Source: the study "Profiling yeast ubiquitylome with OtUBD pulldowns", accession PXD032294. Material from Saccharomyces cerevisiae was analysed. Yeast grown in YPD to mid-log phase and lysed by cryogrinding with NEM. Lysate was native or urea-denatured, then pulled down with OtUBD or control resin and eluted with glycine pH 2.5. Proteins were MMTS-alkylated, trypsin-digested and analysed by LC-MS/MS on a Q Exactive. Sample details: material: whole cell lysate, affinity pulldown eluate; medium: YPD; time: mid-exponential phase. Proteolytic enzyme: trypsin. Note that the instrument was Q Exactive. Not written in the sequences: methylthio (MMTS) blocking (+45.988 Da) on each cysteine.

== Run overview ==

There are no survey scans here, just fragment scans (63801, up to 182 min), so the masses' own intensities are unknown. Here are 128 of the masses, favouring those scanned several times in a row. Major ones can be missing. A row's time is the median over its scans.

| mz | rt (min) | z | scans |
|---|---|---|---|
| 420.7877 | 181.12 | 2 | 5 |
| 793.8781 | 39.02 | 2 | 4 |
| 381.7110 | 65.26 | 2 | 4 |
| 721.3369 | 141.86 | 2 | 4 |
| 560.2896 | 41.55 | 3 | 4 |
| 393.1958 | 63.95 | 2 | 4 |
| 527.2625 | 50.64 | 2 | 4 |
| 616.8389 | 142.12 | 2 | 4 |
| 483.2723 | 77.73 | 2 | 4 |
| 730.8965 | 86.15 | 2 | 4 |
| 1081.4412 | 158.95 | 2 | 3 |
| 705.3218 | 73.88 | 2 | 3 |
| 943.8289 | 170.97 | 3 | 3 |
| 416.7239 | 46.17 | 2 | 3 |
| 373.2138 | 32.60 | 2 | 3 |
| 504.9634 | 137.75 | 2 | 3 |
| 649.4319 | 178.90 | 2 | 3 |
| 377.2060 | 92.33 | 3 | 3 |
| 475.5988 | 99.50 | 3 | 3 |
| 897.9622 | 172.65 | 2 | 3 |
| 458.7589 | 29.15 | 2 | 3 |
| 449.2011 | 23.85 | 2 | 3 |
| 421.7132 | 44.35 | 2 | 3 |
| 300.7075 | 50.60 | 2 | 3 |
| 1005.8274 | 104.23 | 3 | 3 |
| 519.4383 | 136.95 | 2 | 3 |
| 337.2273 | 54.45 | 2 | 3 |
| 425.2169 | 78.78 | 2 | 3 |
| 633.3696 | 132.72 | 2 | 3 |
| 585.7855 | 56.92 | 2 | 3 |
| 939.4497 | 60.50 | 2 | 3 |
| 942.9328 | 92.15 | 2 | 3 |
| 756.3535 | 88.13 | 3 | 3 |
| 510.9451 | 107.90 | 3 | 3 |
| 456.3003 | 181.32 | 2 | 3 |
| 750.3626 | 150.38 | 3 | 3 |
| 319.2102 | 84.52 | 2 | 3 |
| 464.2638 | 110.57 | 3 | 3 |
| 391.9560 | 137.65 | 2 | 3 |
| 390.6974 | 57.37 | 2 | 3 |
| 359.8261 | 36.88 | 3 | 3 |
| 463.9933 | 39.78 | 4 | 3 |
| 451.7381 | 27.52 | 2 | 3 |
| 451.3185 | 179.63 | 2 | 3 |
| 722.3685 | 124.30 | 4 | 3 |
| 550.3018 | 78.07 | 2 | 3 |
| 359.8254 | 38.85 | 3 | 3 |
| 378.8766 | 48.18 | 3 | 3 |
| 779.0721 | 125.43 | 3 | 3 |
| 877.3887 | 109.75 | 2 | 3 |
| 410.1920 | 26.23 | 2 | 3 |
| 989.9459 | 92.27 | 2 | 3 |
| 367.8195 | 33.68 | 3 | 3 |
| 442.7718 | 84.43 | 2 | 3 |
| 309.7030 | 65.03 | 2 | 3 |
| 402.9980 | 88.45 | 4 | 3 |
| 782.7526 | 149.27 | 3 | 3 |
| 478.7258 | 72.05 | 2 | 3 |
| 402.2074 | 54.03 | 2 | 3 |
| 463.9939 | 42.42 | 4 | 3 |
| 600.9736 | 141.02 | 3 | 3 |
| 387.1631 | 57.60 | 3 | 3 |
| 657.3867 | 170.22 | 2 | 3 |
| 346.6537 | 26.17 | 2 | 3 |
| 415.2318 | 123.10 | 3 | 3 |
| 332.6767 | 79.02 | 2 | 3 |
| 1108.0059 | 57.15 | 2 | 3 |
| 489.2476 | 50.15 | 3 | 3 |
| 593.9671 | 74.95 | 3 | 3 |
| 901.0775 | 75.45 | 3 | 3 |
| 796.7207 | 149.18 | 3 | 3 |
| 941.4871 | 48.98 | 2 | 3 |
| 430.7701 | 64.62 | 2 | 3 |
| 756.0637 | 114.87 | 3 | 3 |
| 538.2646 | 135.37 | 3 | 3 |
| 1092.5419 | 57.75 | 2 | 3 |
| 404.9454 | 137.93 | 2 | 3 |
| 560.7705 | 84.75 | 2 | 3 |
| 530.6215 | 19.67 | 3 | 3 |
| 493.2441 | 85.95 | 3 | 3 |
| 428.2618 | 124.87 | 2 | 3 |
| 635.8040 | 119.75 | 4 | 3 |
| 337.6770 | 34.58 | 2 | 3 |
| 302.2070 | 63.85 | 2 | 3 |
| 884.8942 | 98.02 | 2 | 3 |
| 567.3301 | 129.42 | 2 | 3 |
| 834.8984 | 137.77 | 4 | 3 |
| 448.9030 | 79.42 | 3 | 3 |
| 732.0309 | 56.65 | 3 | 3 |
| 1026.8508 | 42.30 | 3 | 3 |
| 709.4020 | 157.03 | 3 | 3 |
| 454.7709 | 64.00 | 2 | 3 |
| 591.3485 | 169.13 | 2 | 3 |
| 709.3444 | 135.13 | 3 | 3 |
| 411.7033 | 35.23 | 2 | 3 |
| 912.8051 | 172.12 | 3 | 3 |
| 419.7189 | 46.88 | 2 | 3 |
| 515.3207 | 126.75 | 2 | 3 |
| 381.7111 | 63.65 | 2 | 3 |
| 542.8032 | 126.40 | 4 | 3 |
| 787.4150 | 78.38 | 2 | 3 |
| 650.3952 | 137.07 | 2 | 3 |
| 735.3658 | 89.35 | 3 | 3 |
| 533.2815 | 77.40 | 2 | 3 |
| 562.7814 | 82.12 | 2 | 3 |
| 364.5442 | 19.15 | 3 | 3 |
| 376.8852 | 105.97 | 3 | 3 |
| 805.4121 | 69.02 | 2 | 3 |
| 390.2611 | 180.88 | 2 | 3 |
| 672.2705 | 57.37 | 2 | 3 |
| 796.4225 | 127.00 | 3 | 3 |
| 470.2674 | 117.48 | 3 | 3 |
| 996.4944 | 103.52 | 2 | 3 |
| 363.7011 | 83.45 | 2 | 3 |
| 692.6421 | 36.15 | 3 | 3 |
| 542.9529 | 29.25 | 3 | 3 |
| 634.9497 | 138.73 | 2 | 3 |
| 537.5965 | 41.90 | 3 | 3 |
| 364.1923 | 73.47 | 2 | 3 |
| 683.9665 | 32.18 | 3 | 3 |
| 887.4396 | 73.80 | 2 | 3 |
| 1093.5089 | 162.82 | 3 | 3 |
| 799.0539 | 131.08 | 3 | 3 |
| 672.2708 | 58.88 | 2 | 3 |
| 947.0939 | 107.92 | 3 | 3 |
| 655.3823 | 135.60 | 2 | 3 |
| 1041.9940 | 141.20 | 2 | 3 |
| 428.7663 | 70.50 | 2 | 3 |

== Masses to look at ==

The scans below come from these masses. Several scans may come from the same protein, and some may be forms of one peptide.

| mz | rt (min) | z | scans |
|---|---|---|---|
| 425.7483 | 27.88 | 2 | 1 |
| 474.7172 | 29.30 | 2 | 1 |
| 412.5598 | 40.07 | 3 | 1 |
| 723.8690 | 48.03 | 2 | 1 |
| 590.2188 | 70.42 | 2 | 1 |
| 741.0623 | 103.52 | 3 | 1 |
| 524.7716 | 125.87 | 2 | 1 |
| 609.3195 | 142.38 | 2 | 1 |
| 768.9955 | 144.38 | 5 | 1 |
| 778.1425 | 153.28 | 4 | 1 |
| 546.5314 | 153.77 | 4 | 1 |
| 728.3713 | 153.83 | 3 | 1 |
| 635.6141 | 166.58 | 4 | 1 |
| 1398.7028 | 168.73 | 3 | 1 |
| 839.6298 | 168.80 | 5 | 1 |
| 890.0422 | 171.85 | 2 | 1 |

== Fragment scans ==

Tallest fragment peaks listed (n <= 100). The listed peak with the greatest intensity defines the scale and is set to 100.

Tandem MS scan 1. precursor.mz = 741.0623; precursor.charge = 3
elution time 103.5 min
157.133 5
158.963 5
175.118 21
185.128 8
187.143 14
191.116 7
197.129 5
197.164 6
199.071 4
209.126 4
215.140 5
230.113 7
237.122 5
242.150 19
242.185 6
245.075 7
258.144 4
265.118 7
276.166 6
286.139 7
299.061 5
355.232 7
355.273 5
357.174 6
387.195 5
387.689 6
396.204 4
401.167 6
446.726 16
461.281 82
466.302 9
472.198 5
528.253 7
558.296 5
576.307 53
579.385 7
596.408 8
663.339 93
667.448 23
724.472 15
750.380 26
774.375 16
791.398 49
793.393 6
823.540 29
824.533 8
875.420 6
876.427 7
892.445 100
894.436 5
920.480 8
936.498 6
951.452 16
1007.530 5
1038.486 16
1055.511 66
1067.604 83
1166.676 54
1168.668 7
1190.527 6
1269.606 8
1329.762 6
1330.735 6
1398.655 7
Fragment ions:
| m/z | ion |
|---|---|
| 175.118 | y1 +R |
| 276.166 | y2 +T |
| 461.281 | y4 +GK |
| 576.307 | y5 +N(deam) |
| 663.339 | y6 +S |
| 791.398 | y7 +Q |
| 396.204 | y7^2 |
| 892.445 | y8 +T |
| 446.726 | y8^2 |
| 1055.511 | y9 +Y |
| 528.253 | y9^2 |
| 1269.606 | y11 +DV |
| 1398.655 | y12 +E |
| 242.185 | b2 +KL |
| 355.273 | b3 +L |
| 596.408 | b5 +QL |
| 667.448 | b6 +A |
| 724.472 | b7 +G |
| 823.540 | b8 +V |
| 1067.604 | b10 +ED |
| 1166.676 | b11 +V |
| 558.296 | y5-18 |
| 774.375 | y7-17 |
| 387.195 | y7-18^2 |
| 387.689 | y7-17^2 |
| 875.420 | y8-17 |
| 1038.486 | y9-17 |
| 466.302 | b4-17 |
| 579.385 | b5-17 |
| 157.133 | internal LA-28 |
| 185.128 | internal LA |
| 230.113 | internal TQ |
| 237.122 | internal YT-28 |
| 242.150 | internal LQ |
| 245.075 | internal ED |
| 265.118 | internal YT |
| 286.139 | internal GVE |
| 355.232 | internal LLQ |
| 357.174 | internal AGVE |
| 401.167 | internal GVED |
Likeliest peptide: KLLQLAGVEDVYTQSN(deam)GKTR
How sure: 98%

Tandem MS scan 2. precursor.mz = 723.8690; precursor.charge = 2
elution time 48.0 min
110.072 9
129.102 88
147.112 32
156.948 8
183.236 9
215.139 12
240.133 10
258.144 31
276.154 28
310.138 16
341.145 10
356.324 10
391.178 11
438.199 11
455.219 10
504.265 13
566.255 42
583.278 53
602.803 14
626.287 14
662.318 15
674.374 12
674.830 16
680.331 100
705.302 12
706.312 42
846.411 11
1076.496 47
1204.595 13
Fragment ions:
| m/z | ion |
|---|---|
| 147.112 | y1 +K |
| 276.154 | y2 +E |
| 391.178 | y3 +D |
| 504.265 | y4 +L |
| 846.411 | y7 +NEV |
| 1076.496 | y9 +TE |
| 1204.595 | y10 +K |
| 602.803 | y10^2 |
| 129.102 | y1-18 |
| 258.144 | y2-18 |
| 215.139 | a2 |
Likeliest peptide: IEKTENEVLDEK
How sure: 99%

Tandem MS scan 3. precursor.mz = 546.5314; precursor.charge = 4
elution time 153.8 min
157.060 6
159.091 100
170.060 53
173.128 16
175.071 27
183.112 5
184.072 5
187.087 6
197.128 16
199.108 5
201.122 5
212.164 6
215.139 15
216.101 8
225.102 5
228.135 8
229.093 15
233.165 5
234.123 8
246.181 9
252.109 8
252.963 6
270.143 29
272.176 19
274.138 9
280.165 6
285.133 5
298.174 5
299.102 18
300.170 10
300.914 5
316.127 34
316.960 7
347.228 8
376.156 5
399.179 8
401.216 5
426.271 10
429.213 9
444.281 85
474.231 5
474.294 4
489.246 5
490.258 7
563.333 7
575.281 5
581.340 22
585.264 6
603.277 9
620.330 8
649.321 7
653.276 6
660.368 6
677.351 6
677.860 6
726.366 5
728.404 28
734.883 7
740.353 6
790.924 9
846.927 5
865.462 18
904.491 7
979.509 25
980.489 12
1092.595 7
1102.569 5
Fragment ions:
| m/z | ion |
|---|---|
| 246.181 | y2 +VK |
| 347.228 | y3 +T |
| 444.281 | y4 +P |
| 581.340 | y5 +H |
| 728.404 | y6 +F |
| 865.462 | y7 +H |
| 979.509 | y8 +N |
| 490.258 | y8^2 |
| 1092.595 | y9 +I |
| 620.330 | y10^2 +F |
| 677.351 | y11^2 +N |
| 790.924 | y13^2 +IN |
| 175.071 | b2 +SS |
| 474.231 | b4 +LW |
| 603.277 | b5 +E |
| 426.271 | y4-18 |
| 563.333 | y5-18 |
| 846.927 | y14-17^2 |
| 157.060 | b2-18 |
| 270.143 | b3-18 |
| 585.264 | b5-18 |
| 575.281 | a5 |
| 173.128 | internal SL-28 |
| 183.112 | internal SL-18 |
| 199.108 | internal PT |
| 201.122 | internal SL |
| 228.135 | internal IN |
| 229.093 | internal NN |
| 252.109 | internal NH |
| 272.176 | internal LW-28 |
| 280.165 | internal PTV-18 |
| 285.133 | internal HF |
| 298.174 | internal PTV |
| 300.170 | internal LW |
| 316.127 | internal WE |
| 399.179 | internal NHF |
| 429.213 | internal LWE |
| 489.246 | internal INNF |
| 159.091 | Imm-W |
Likeliest peptide: SSLWEINNFINHFHPTVK
How sure: 99%

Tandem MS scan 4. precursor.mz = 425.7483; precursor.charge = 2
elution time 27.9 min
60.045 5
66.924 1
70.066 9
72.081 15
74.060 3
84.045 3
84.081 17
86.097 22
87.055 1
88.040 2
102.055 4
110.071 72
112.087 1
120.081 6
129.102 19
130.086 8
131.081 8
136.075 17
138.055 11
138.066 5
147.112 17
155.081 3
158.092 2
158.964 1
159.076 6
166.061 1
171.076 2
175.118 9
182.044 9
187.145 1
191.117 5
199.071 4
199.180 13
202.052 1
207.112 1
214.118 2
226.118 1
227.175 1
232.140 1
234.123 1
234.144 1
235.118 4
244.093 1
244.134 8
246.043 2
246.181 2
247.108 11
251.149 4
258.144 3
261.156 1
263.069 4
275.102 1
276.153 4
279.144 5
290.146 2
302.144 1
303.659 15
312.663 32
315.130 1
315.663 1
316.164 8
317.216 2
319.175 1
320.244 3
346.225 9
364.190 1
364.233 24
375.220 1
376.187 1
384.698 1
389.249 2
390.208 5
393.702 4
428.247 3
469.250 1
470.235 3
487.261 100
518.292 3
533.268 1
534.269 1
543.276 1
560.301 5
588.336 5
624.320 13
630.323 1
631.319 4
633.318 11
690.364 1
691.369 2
Fragment ions:
| m/z | ion |
|---|---|
| 175.118 | y1 +R |
| 232.140 | y2 +G |
| 319.175 | y3 +S |
| 390.208 | y4 +A |
| 487.261 | y5 +P |
| 244.134 | y5^2 |
| 624.320 | y6 +H |
| 312.663 | y6^2 |
| 227.175 | b2 +LI |
| 364.233 | b3 +H |
| 158.092 | y1-17 |
| 302.144 | y3-17 |
| 469.250 | y5-18 |
| 470.235 | y5-17 |
| 303.659 | y6-18^2 |
| 346.225 | b3-18 |
| 199.180 | a2 |
| 131.081 | internal AS-28 |
| 159.076 | internal AS |
| 235.118 | internal HP |
| 251.149 | internal IH |
| 60.045 | Imm-S |
| 70.066 | Imm-P |
| 86.097 | Imm-L/I |
| 110.071 | Imm-H |
| 112.087 | Imm-R-17 |
Likeliest peptide: LIHPASGR
How sure: 99%

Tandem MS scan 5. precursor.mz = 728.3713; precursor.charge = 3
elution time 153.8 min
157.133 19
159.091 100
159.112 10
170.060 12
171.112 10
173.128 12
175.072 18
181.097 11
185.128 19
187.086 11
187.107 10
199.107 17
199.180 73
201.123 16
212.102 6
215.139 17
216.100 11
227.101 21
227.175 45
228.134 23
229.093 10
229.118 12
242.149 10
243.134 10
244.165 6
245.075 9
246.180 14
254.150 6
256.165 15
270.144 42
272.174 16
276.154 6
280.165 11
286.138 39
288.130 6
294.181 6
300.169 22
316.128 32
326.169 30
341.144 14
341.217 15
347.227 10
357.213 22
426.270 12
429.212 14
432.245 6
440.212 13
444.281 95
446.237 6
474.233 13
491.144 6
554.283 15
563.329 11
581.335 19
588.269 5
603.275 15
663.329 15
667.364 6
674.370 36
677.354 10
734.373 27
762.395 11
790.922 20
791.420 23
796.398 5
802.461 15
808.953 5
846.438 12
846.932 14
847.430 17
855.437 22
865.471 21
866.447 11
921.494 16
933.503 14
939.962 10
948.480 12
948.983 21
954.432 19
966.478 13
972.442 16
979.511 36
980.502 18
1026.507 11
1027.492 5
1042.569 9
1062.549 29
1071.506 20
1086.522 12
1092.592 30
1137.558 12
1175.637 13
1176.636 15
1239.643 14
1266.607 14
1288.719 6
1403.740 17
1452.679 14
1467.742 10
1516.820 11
The same neutral mass as scan 3, at another charge and at about the same time. Recurring here: that scan's y3, y4, y5, y7, y8, y9, y11^2 and y13^2.
Fragment ions:
| m/z | ion |
|---|---|
| 246.180 | y2 +VK |
| 347.227 | y3 +T |
| 444.281 | y4 +P |
| 581.335 | y5 +H |
| 865.471 | y7 +HF |
| 979.511 | y8 +N |
| 1092.592 | y9 +I |
| 1239.643 | y10 +F |
| 677.354 | y11^2 +N |
| 1467.742 | y12 +N |
| 734.373 | y12^2 |
| 790.922 | y13^2 +I |
| 855.437 | y14^2 +E |
| 948.480 | y15^2 +W |
| 175.072 | b2 +SS |
| 474.233 | b4 +LW |
| 603.275 | b5 +E |
| 426.270 | y4-18 |
| 563.329 | y5-18 |
| 846.438 | y14-18^2 |
| 846.932 | y14-17^2 |
| 939.962 | y15-17^2 |
| 270.144 | b3-18 |
| 446.237 | a4 |
| 429.212 | internal LWE |
| 159.091 | Imm-W |
| 791.420 | y13^2 13C |
| 847.430 | y14-17^2 13C |
| 948.983 | y15^2 13C |
Likeliest peptide: SSLWEINNFINHFHPTVK
How sure: 99%

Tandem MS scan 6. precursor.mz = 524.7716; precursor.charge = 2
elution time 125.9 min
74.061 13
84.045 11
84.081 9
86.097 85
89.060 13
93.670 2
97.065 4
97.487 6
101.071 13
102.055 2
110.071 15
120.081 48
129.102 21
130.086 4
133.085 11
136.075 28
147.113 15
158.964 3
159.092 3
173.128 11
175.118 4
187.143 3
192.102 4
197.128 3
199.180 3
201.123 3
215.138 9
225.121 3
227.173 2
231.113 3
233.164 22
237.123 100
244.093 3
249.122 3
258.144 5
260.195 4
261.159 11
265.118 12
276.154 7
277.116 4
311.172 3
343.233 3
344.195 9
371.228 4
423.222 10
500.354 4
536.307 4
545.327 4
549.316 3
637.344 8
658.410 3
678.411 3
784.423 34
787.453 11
Fragment ions:
| m/z | ion |
|---|---|
| 147.113 | y1 +K |
| 276.154 | y2 +E |
| 423.222 | y3 +F |
| 536.307 | y4 +L |
| 784.423 | y6 +FT |
| 265.118 | b2 +TY |
| 129.102 | y1-18 |
| 130.086 | y1-17 |
| 258.144 | y2-18 |
| 74.061 | a1 |
| 237.123 | a2 |
| 187.143 | internal TL-28 |
| 197.128 | internal TL-18 |
| 215.138 | internal TL |
| 231.113 | internal FT-18 |
| 233.164 | internal LF-28 |
| 249.122 | internal FT |
| 261.159 | internal LF |
| 277.116 | internal FE |
| 84.045 | Imm-E-18 |
| 84.081 | Imm-K-17 |
| 86.097 | Imm-L/I |
| 102.055 | Imm-E |
| 120.081 | Imm-F |
| 136.075 | Imm-Y |
Likeliest peptide: TYFTLFEK
How sure: 99%

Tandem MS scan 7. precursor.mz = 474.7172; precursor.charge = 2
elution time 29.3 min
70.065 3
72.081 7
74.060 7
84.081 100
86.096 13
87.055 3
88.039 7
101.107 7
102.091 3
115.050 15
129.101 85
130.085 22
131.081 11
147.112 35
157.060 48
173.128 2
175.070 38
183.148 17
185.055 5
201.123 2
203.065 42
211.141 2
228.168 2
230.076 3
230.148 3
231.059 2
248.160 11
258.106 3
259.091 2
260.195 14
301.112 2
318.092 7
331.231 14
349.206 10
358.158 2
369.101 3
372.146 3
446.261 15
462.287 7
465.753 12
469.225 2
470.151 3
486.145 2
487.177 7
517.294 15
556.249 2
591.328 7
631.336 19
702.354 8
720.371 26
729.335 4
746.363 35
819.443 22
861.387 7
Fragment ions:
| m/z | ion |
|---|---|
| 147.112 | y1 +K |
| 260.195 | y2 +L |
| 331.231 | y3 +A |
| 446.261 | y4 +D |
| 517.294 | y5 +A |
| 631.336 | y6 +N |
| 746.363 | y7 +D |
| 861.387 | y8 +D |
| 203.065 | b2 +SD |
| 318.092 | b3 +D |
| 129.101 | y1-18 |
| 130.085 | y1-17 |
| 729.335 | y7-17 |
| 185.055 | b2-18 |
| 486.145 | b5-17 |
| 175.070 | a2 |
| 258.106 | internal ADA |
| 301.112 | internal DNA |
| 372.146 | internal NADA |
| 84.081 | Imm-K-17 |
| 86.096 | Imm-L/I |
| 87.055 | Imm-N |
| 88.039 | Imm-D |
| 101.107 | Imm-K |
Likeliest peptide: SDDNADALK
How sure: 99%
Probable co-eluting peptide: KVEELTTK, 2+, precursor 474.27. Ions: b2 228.168, y2 248.160, y3 349.206, y4 462.287, y5 591.328, y6 720.371, y7 819.443

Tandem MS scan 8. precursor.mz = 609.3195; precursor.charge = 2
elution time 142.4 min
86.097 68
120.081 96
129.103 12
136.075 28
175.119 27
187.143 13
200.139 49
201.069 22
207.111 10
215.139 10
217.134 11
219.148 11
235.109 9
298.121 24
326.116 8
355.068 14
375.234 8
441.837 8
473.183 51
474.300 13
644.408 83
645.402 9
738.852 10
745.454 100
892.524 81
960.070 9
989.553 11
Fragment ions: none made
Likeliest peptide: no peptide assigned

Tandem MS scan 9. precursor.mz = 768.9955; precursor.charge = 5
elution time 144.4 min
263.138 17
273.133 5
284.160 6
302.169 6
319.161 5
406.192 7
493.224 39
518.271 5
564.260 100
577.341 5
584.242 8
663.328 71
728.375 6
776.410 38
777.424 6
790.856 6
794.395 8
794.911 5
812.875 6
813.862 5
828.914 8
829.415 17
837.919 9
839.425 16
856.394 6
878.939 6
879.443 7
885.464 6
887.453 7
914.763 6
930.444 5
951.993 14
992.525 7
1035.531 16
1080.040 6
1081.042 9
Fragment ions:
| m/z | ion |
|---|---|
| 319.161 | y3 +DGK |
| 406.192 | y4 +S |
| 493.224 | y5 +S |
| 564.260 | y6 +A |
| 663.328 | y7 +V |
| 776.410 | y8 +L |
| 992.525 | b9 |
| 794.395 | b15^2 |
| 837.919 | b16^2 +S |
| 887.453 | b17^2 +V |
| 1080.040 | b20^2 +QWA |
| 728.375 | b14-18^2 |
| 828.914 | b16-18^2 |
| 878.939 | b17-17^2 |
| 584.242 | internal PHEYG |
| 879.443 | b17-17^2 13C |
Likeliest peptide: WSQIAVHAVHSASVNSVQWAPHEYGPLLLVASSDGK
How sure: 90%

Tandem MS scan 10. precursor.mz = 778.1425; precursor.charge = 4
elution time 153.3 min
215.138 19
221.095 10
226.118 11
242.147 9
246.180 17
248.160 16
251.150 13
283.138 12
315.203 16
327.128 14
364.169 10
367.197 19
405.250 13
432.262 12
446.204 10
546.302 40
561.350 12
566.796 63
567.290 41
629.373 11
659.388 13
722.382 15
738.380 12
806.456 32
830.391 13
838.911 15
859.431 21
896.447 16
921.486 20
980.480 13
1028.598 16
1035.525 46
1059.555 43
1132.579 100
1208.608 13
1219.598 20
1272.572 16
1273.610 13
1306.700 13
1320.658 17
Fragment ions:
| m/z | ion |
|---|---|
| 246.180 | y2 +VK |
| 432.262 | y3 +W |
| 546.302 | y4 +N |
| 659.388 | y5 +L |
| 806.456 | y6 +F |
| 921.486 | y7 +D |
| 1035.525 | y8 +N |
| 1132.579 | y9 +P |
| 566.796 | y9^2 |
| 1219.598 | y10 +S |
| 1320.658 | y11 +T |
| 1272.572 | b11 |
| 838.911 | b15^2 |
| 830.391 | b15-17^2 |
| 980.480 | b18-18^2 |
| 1273.610 | b23-18^2 |
| 215.138 | internal LT |
| 327.128 | internal PND |
| 405.250 | internal PPPI |
Likeliest peptide: SNM(ox)TSTNQHVRPPPILTSPNDFLNWVK
How sure: 90%

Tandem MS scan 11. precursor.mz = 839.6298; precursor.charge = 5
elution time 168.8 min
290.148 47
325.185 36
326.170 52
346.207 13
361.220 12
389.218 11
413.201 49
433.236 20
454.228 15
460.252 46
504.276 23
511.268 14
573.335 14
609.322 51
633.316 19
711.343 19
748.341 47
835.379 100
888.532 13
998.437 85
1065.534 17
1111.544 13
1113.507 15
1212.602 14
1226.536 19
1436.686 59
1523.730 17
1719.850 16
Fragment ions:
| m/z | ion |
|---|---|
| 346.207 | y3 +AQK |
| 433.236 | y4 +S |
| 504.276 | y5 +A |
| 633.316 | y6 +E |
| 748.341 | y7 +D |
| 835.379 | y8 +S |
| 998.437 | y9 +Y |
| 1111.544 | y10 +I |
| 1226.536 | y11 +D |
| 1436.686 | y13 +PL |
| 1523.730 | y14 +S |
| 1719.850 | y16 +PV |
| 290.148 | b3 +AAF |
| 389.218 | b4 +V |
| 460.252 | b5 +A |
| 573.335 | b6 +I |
| 1065.534 | b11 |
| 1212.602 | b12 +F |
| 361.220 | a4 |
| 325.185 | internal PNL |
| 326.170 | internal PLD |
| 413.201 | internal SPLD |
| 511.268 | internal PNLW |
| 609.322 | internal PVSPLD |
| 711.343 | internal PNLWAE |
Likeliest peptide: AAFVAIGNTYGFLTPNLWAEQPLPVSPLDIYSDEASAQK
How sure: 90%

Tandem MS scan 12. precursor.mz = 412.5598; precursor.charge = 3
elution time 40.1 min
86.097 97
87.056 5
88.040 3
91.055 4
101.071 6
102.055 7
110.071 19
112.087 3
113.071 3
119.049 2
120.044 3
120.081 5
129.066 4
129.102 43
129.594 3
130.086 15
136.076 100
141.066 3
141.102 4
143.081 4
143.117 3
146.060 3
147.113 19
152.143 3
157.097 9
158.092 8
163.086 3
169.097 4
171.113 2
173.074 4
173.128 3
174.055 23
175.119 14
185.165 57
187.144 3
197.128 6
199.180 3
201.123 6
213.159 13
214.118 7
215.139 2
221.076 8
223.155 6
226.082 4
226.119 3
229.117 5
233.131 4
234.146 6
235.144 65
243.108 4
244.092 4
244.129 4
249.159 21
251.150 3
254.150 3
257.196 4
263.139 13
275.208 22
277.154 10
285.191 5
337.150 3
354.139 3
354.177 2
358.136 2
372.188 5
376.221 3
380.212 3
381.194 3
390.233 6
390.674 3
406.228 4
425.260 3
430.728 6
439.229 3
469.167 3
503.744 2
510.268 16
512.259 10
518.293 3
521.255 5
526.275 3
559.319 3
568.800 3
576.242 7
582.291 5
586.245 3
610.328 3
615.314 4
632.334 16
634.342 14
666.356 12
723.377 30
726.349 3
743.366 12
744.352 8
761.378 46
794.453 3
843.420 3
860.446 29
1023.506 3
Fragment ions:
| m/z | ion |
|---|---|
| 147.113 | y1 +K |
| 275.208 | y2 +K |
| 390.233 | y3 +D |
| 518.293 | y4 +Q |
| 632.334 | y5 +N |
| 761.378 | y6 +E |
| 381.194 | y6^2 |
| 860.446 | y7 +V |
| 430.728 | y7^2 |
| 1023.506 | y8 +Y |
| 512.259 | y8^2 |
| 568.800 | y9^2 +L |
| 213.159 | b2 +VL |
| 376.221 | b3 +Y |
| 129.102 | y1-18 |
| 130.086 | y1-17 |
| 257.196 | y2-18 |
| 129.594 | y2-17^2 |
| 615.314 | y5-17 |
| 743.366 | y6-18 |
| 744.352 | y6-17 |
| 372.188 | y6-18^2 |
| 843.420 | y7-17 |
| 503.744 | y8-17^2 |
| 185.165 | a2 |
| 201.123 | internal VE-28 |
| 226.082 | internal EN-18 |
| 229.117 | internal VE |
| 235.144 | internal YV-28 |
| 243.108 | internal NQ |
| 244.092 | internal EN |
| 244.129 | internal DK |
| 249.159 | internal LY-28 |
| 263.139 | internal YV |
| 277.154 | internal LY |
| 358.136 | internal NQD |
| 86.097 | Imm-L/I |
| 87.056 | Imm-N |
| 88.040 | Imm-D |
| 101.071 | Imm-Q |
| 102.055 | Imm-E |
| 136.076 | Imm-Y |
Likeliest peptide: VLYVENQDKK
How sure: 99%

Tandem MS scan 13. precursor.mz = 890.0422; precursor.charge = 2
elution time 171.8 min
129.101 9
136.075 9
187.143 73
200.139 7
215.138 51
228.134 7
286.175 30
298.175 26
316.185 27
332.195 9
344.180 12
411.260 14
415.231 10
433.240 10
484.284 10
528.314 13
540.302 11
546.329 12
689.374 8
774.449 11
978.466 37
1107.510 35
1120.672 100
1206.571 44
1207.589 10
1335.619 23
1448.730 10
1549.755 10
Fragment ions:
| m/z | ion |
|---|---|
| 484.284 | y4 |
| 1120.672 | y10 |
| 215.138 | b2 +TL |
| 286.175 | b3 +A |
| 433.240 | b4 +F |
| 546.329 | b5 +L |
| 129.101 | y1-18 |
| 774.449 | y14-17^2 |
| 415.231 | b4-18 |
| 528.314 | b5-18 |
| 187.143 | a2 |
| 332.195 | internal LAF |
Likeliest peptide: TLAFLIPAIELLHSLK
How sure: 90%

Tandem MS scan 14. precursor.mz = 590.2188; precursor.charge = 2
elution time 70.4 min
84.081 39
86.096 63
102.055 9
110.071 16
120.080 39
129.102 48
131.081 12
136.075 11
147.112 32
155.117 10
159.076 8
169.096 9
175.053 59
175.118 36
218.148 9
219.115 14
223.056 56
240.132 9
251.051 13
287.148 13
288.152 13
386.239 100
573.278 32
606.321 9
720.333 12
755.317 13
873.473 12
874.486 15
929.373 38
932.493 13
Fragment ions:
| m/z | ion |
|---|---|
| 147.112 | y1 +K |
| 218.148 | y2 +A |
| 386.239 | y4 +PA |
| 606.321 | y6 +GY |
| 755.317 | y7 +C |
| 929.373 | y9 +SS |
| 251.051 | b2 +TC |
| 129.102 | y1-18 |
| 223.056 | a2 |
| 240.132 | internal PAA |
| 84.081 | Imm-K-17 |
| 136.075 | Imm-Y |
Likeliest peptide: TCSSCGYPAAK
How sure: 99%

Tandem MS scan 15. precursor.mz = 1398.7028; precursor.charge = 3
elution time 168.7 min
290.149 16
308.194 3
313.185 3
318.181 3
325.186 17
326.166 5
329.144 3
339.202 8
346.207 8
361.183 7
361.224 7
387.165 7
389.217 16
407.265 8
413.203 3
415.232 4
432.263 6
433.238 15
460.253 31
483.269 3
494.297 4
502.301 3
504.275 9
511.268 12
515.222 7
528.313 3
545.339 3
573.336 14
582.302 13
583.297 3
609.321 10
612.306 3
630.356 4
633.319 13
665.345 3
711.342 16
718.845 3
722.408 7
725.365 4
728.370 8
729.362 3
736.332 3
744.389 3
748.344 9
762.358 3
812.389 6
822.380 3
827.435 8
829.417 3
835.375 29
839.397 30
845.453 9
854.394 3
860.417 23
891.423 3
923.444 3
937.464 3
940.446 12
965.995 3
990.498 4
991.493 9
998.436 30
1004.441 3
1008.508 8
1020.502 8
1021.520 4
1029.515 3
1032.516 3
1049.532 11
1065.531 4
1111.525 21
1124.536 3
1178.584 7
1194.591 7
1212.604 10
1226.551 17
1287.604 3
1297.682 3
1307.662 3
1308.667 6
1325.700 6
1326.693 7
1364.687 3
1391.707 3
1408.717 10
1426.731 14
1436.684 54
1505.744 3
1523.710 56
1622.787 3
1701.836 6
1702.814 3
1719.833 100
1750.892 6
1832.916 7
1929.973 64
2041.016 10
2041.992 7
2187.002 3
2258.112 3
Same neutral mass as scan 11, in a different charge state and at about the same time. Recurring here: scan 11's y7, y8, y9, y10, y11, y13, y14 and y16.
Fragment ions:
| m/z | ion |
|---|---|
| 346.207 | y3 +AQK |
| 433.238 | y4 +S |
| 504.275 | y5 +A |
| 633.319 | y6 +E |
| 748.344 | y7 +D |
| 835.375 | y8 +S |
| 998.436 | y9 +Y |
| 1111.525 | y10 +I |
| 1226.551 | y11 +D |
| 1436.684 | y13 +PL |
| 718.845 | y13^2 |
| 1523.710 | y14 +S |
| 762.358 | y14^2 |
| 1622.787 | y15 +V |
| 1719.833 | y16 +P |
| 860.417 | y16^2 |
| 1832.916 | y17 +L |
| 1929.973 | y18 +P |
| 1029.515 | y19^2 +Q |
| 2258.112 | y21 +AE |
| 290.149 | b3 +AAF |
| 389.217 | b4 +V |
| 460.253 | b5 +A |
| 573.336 | b6 +I |
| 630.356 | b7 +G |
| 845.453 | b9 +NT |
| 1008.508 | b10 +Y |
| 1065.531 | b11 +G |
| 1212.604 | b12 +F |
| 1426.731 | b14 +LT |
| 1750.892 | b17 +PNL |
| 415.232 | y4-18 |
| 1701.836 | y16-18 |
| 1702.814 | y16-17 |
| 2041.016 | y19-17 |
| 827.435 | b9-18 |
| 990.498 | b10-18 |
| 1194.591 | b12-18 |
| 1307.662 | b13-18 |
| 1308.667 | b13-17 |
| 1408.717 | b14-18 |
| 361.224 | a4 |
| 545.339 | a6 |
| 308.194 | internal PLP |
| 318.181 | internal AFV |
| 325.186 | internal PNL |
| 329.144 | internal AEQ |
| 339.202 | internal QPL |
| 387.165 | internal WAE |
| 407.265 | internal PLPV |
| 413.203 | internal SPLD |
| 494.297 | internal PLPVS |
| 515.222 | internal WAEQ |
| 582.302 | internal PNLWA |
| 609.321 | internal PVSPLD |
| 711.342 | internal PNLWAE |
Likeliest peptide: AAFVAIGNTYGFLTPNLWAEQPLPVSPLDIYSDEASAQK
How sure: 99%

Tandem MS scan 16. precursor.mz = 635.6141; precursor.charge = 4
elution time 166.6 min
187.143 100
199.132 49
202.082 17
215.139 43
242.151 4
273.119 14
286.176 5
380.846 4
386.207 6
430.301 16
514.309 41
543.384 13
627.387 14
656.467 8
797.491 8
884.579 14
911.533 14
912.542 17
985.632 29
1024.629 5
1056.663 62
Fragment ions:
| m/z | ion |
|---|---|
| 514.309 | y4 |
| 627.387 | y5 +L |
| 797.491 | y7 +GL |
| 911.533 | y8 +N |
| 1024.629 | y9 +L |
| 202.082 | b2 +NS |
| 273.119 | b3 +A |
| 386.207 | b4 +L |
Likeliest peptide: NSALQSLNALKDLFLNGLLPNRK
How sure: 90%

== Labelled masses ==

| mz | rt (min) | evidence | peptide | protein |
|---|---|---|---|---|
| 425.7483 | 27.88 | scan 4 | LIHPASGR | ADK1 |
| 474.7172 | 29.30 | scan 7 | SDDNADALK | ADK1 |
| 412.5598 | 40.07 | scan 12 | VLYVENQDKK | DED1 |
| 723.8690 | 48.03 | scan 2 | IEKTENEVLDEK | MAK21 |
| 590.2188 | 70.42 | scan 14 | TCSSCGYPAAK | RPL37A |
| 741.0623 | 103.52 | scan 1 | KLLQLAGVEDVYTQSN(deam)GKTR | RPS2 |
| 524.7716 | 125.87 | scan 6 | TYFTLFEK | MAK21 |
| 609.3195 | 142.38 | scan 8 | unknown | - |
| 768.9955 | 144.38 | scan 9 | WSQIAVHAVHSASVNSVQWAPHEYGPLLLVASSDGK | SEC13 |
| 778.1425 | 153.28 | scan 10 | SNM(ox)TSTNQHVRPPPILTSPNDFLNWVK | TY1B-BL (or a close relative) |
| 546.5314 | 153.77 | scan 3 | SSLWEINNFINHFHPTVK | MAK21 |
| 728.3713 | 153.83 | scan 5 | SSLWEINNFINHFHPTVK | MAK21 |
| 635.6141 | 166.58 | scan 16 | NSALQSLNALKDLFLNGLLPNRK | MAK21 |
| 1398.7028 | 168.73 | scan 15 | AAFVAIGNTYGFLTPNLWAEQPLPVSPLDIYSDEASAQK | RPS2 |
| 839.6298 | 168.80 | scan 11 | AAFVAIGNTYGFLTPNLWAEQPLPVSPLDIYSDEASAQK | RPS2 |
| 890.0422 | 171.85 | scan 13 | TLAFLIPAIELLHSLK | HAS1 |

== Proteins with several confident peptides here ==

- Scans 1, 11 and 15: 2 peptides of Small ribosomal subunit protein uS5 (RPS2, P25443). These scans cover residues 186-205 and 213-251 of its 254 residues.
- Scans 2, 3, 5, 6 and 16: 4 peptides of Ribosome biogenesis protein MAK21 (MAK21, Q12176). These scans cover residues 318-340, 493-500, 541-552 and 741-758 of its 1025 residues.
- Scans 4 and 7: 2 peptides of Adenylate kinase (ADK1, P07170). These scans cover residues 135-142 and 168-176 of its 222 residues.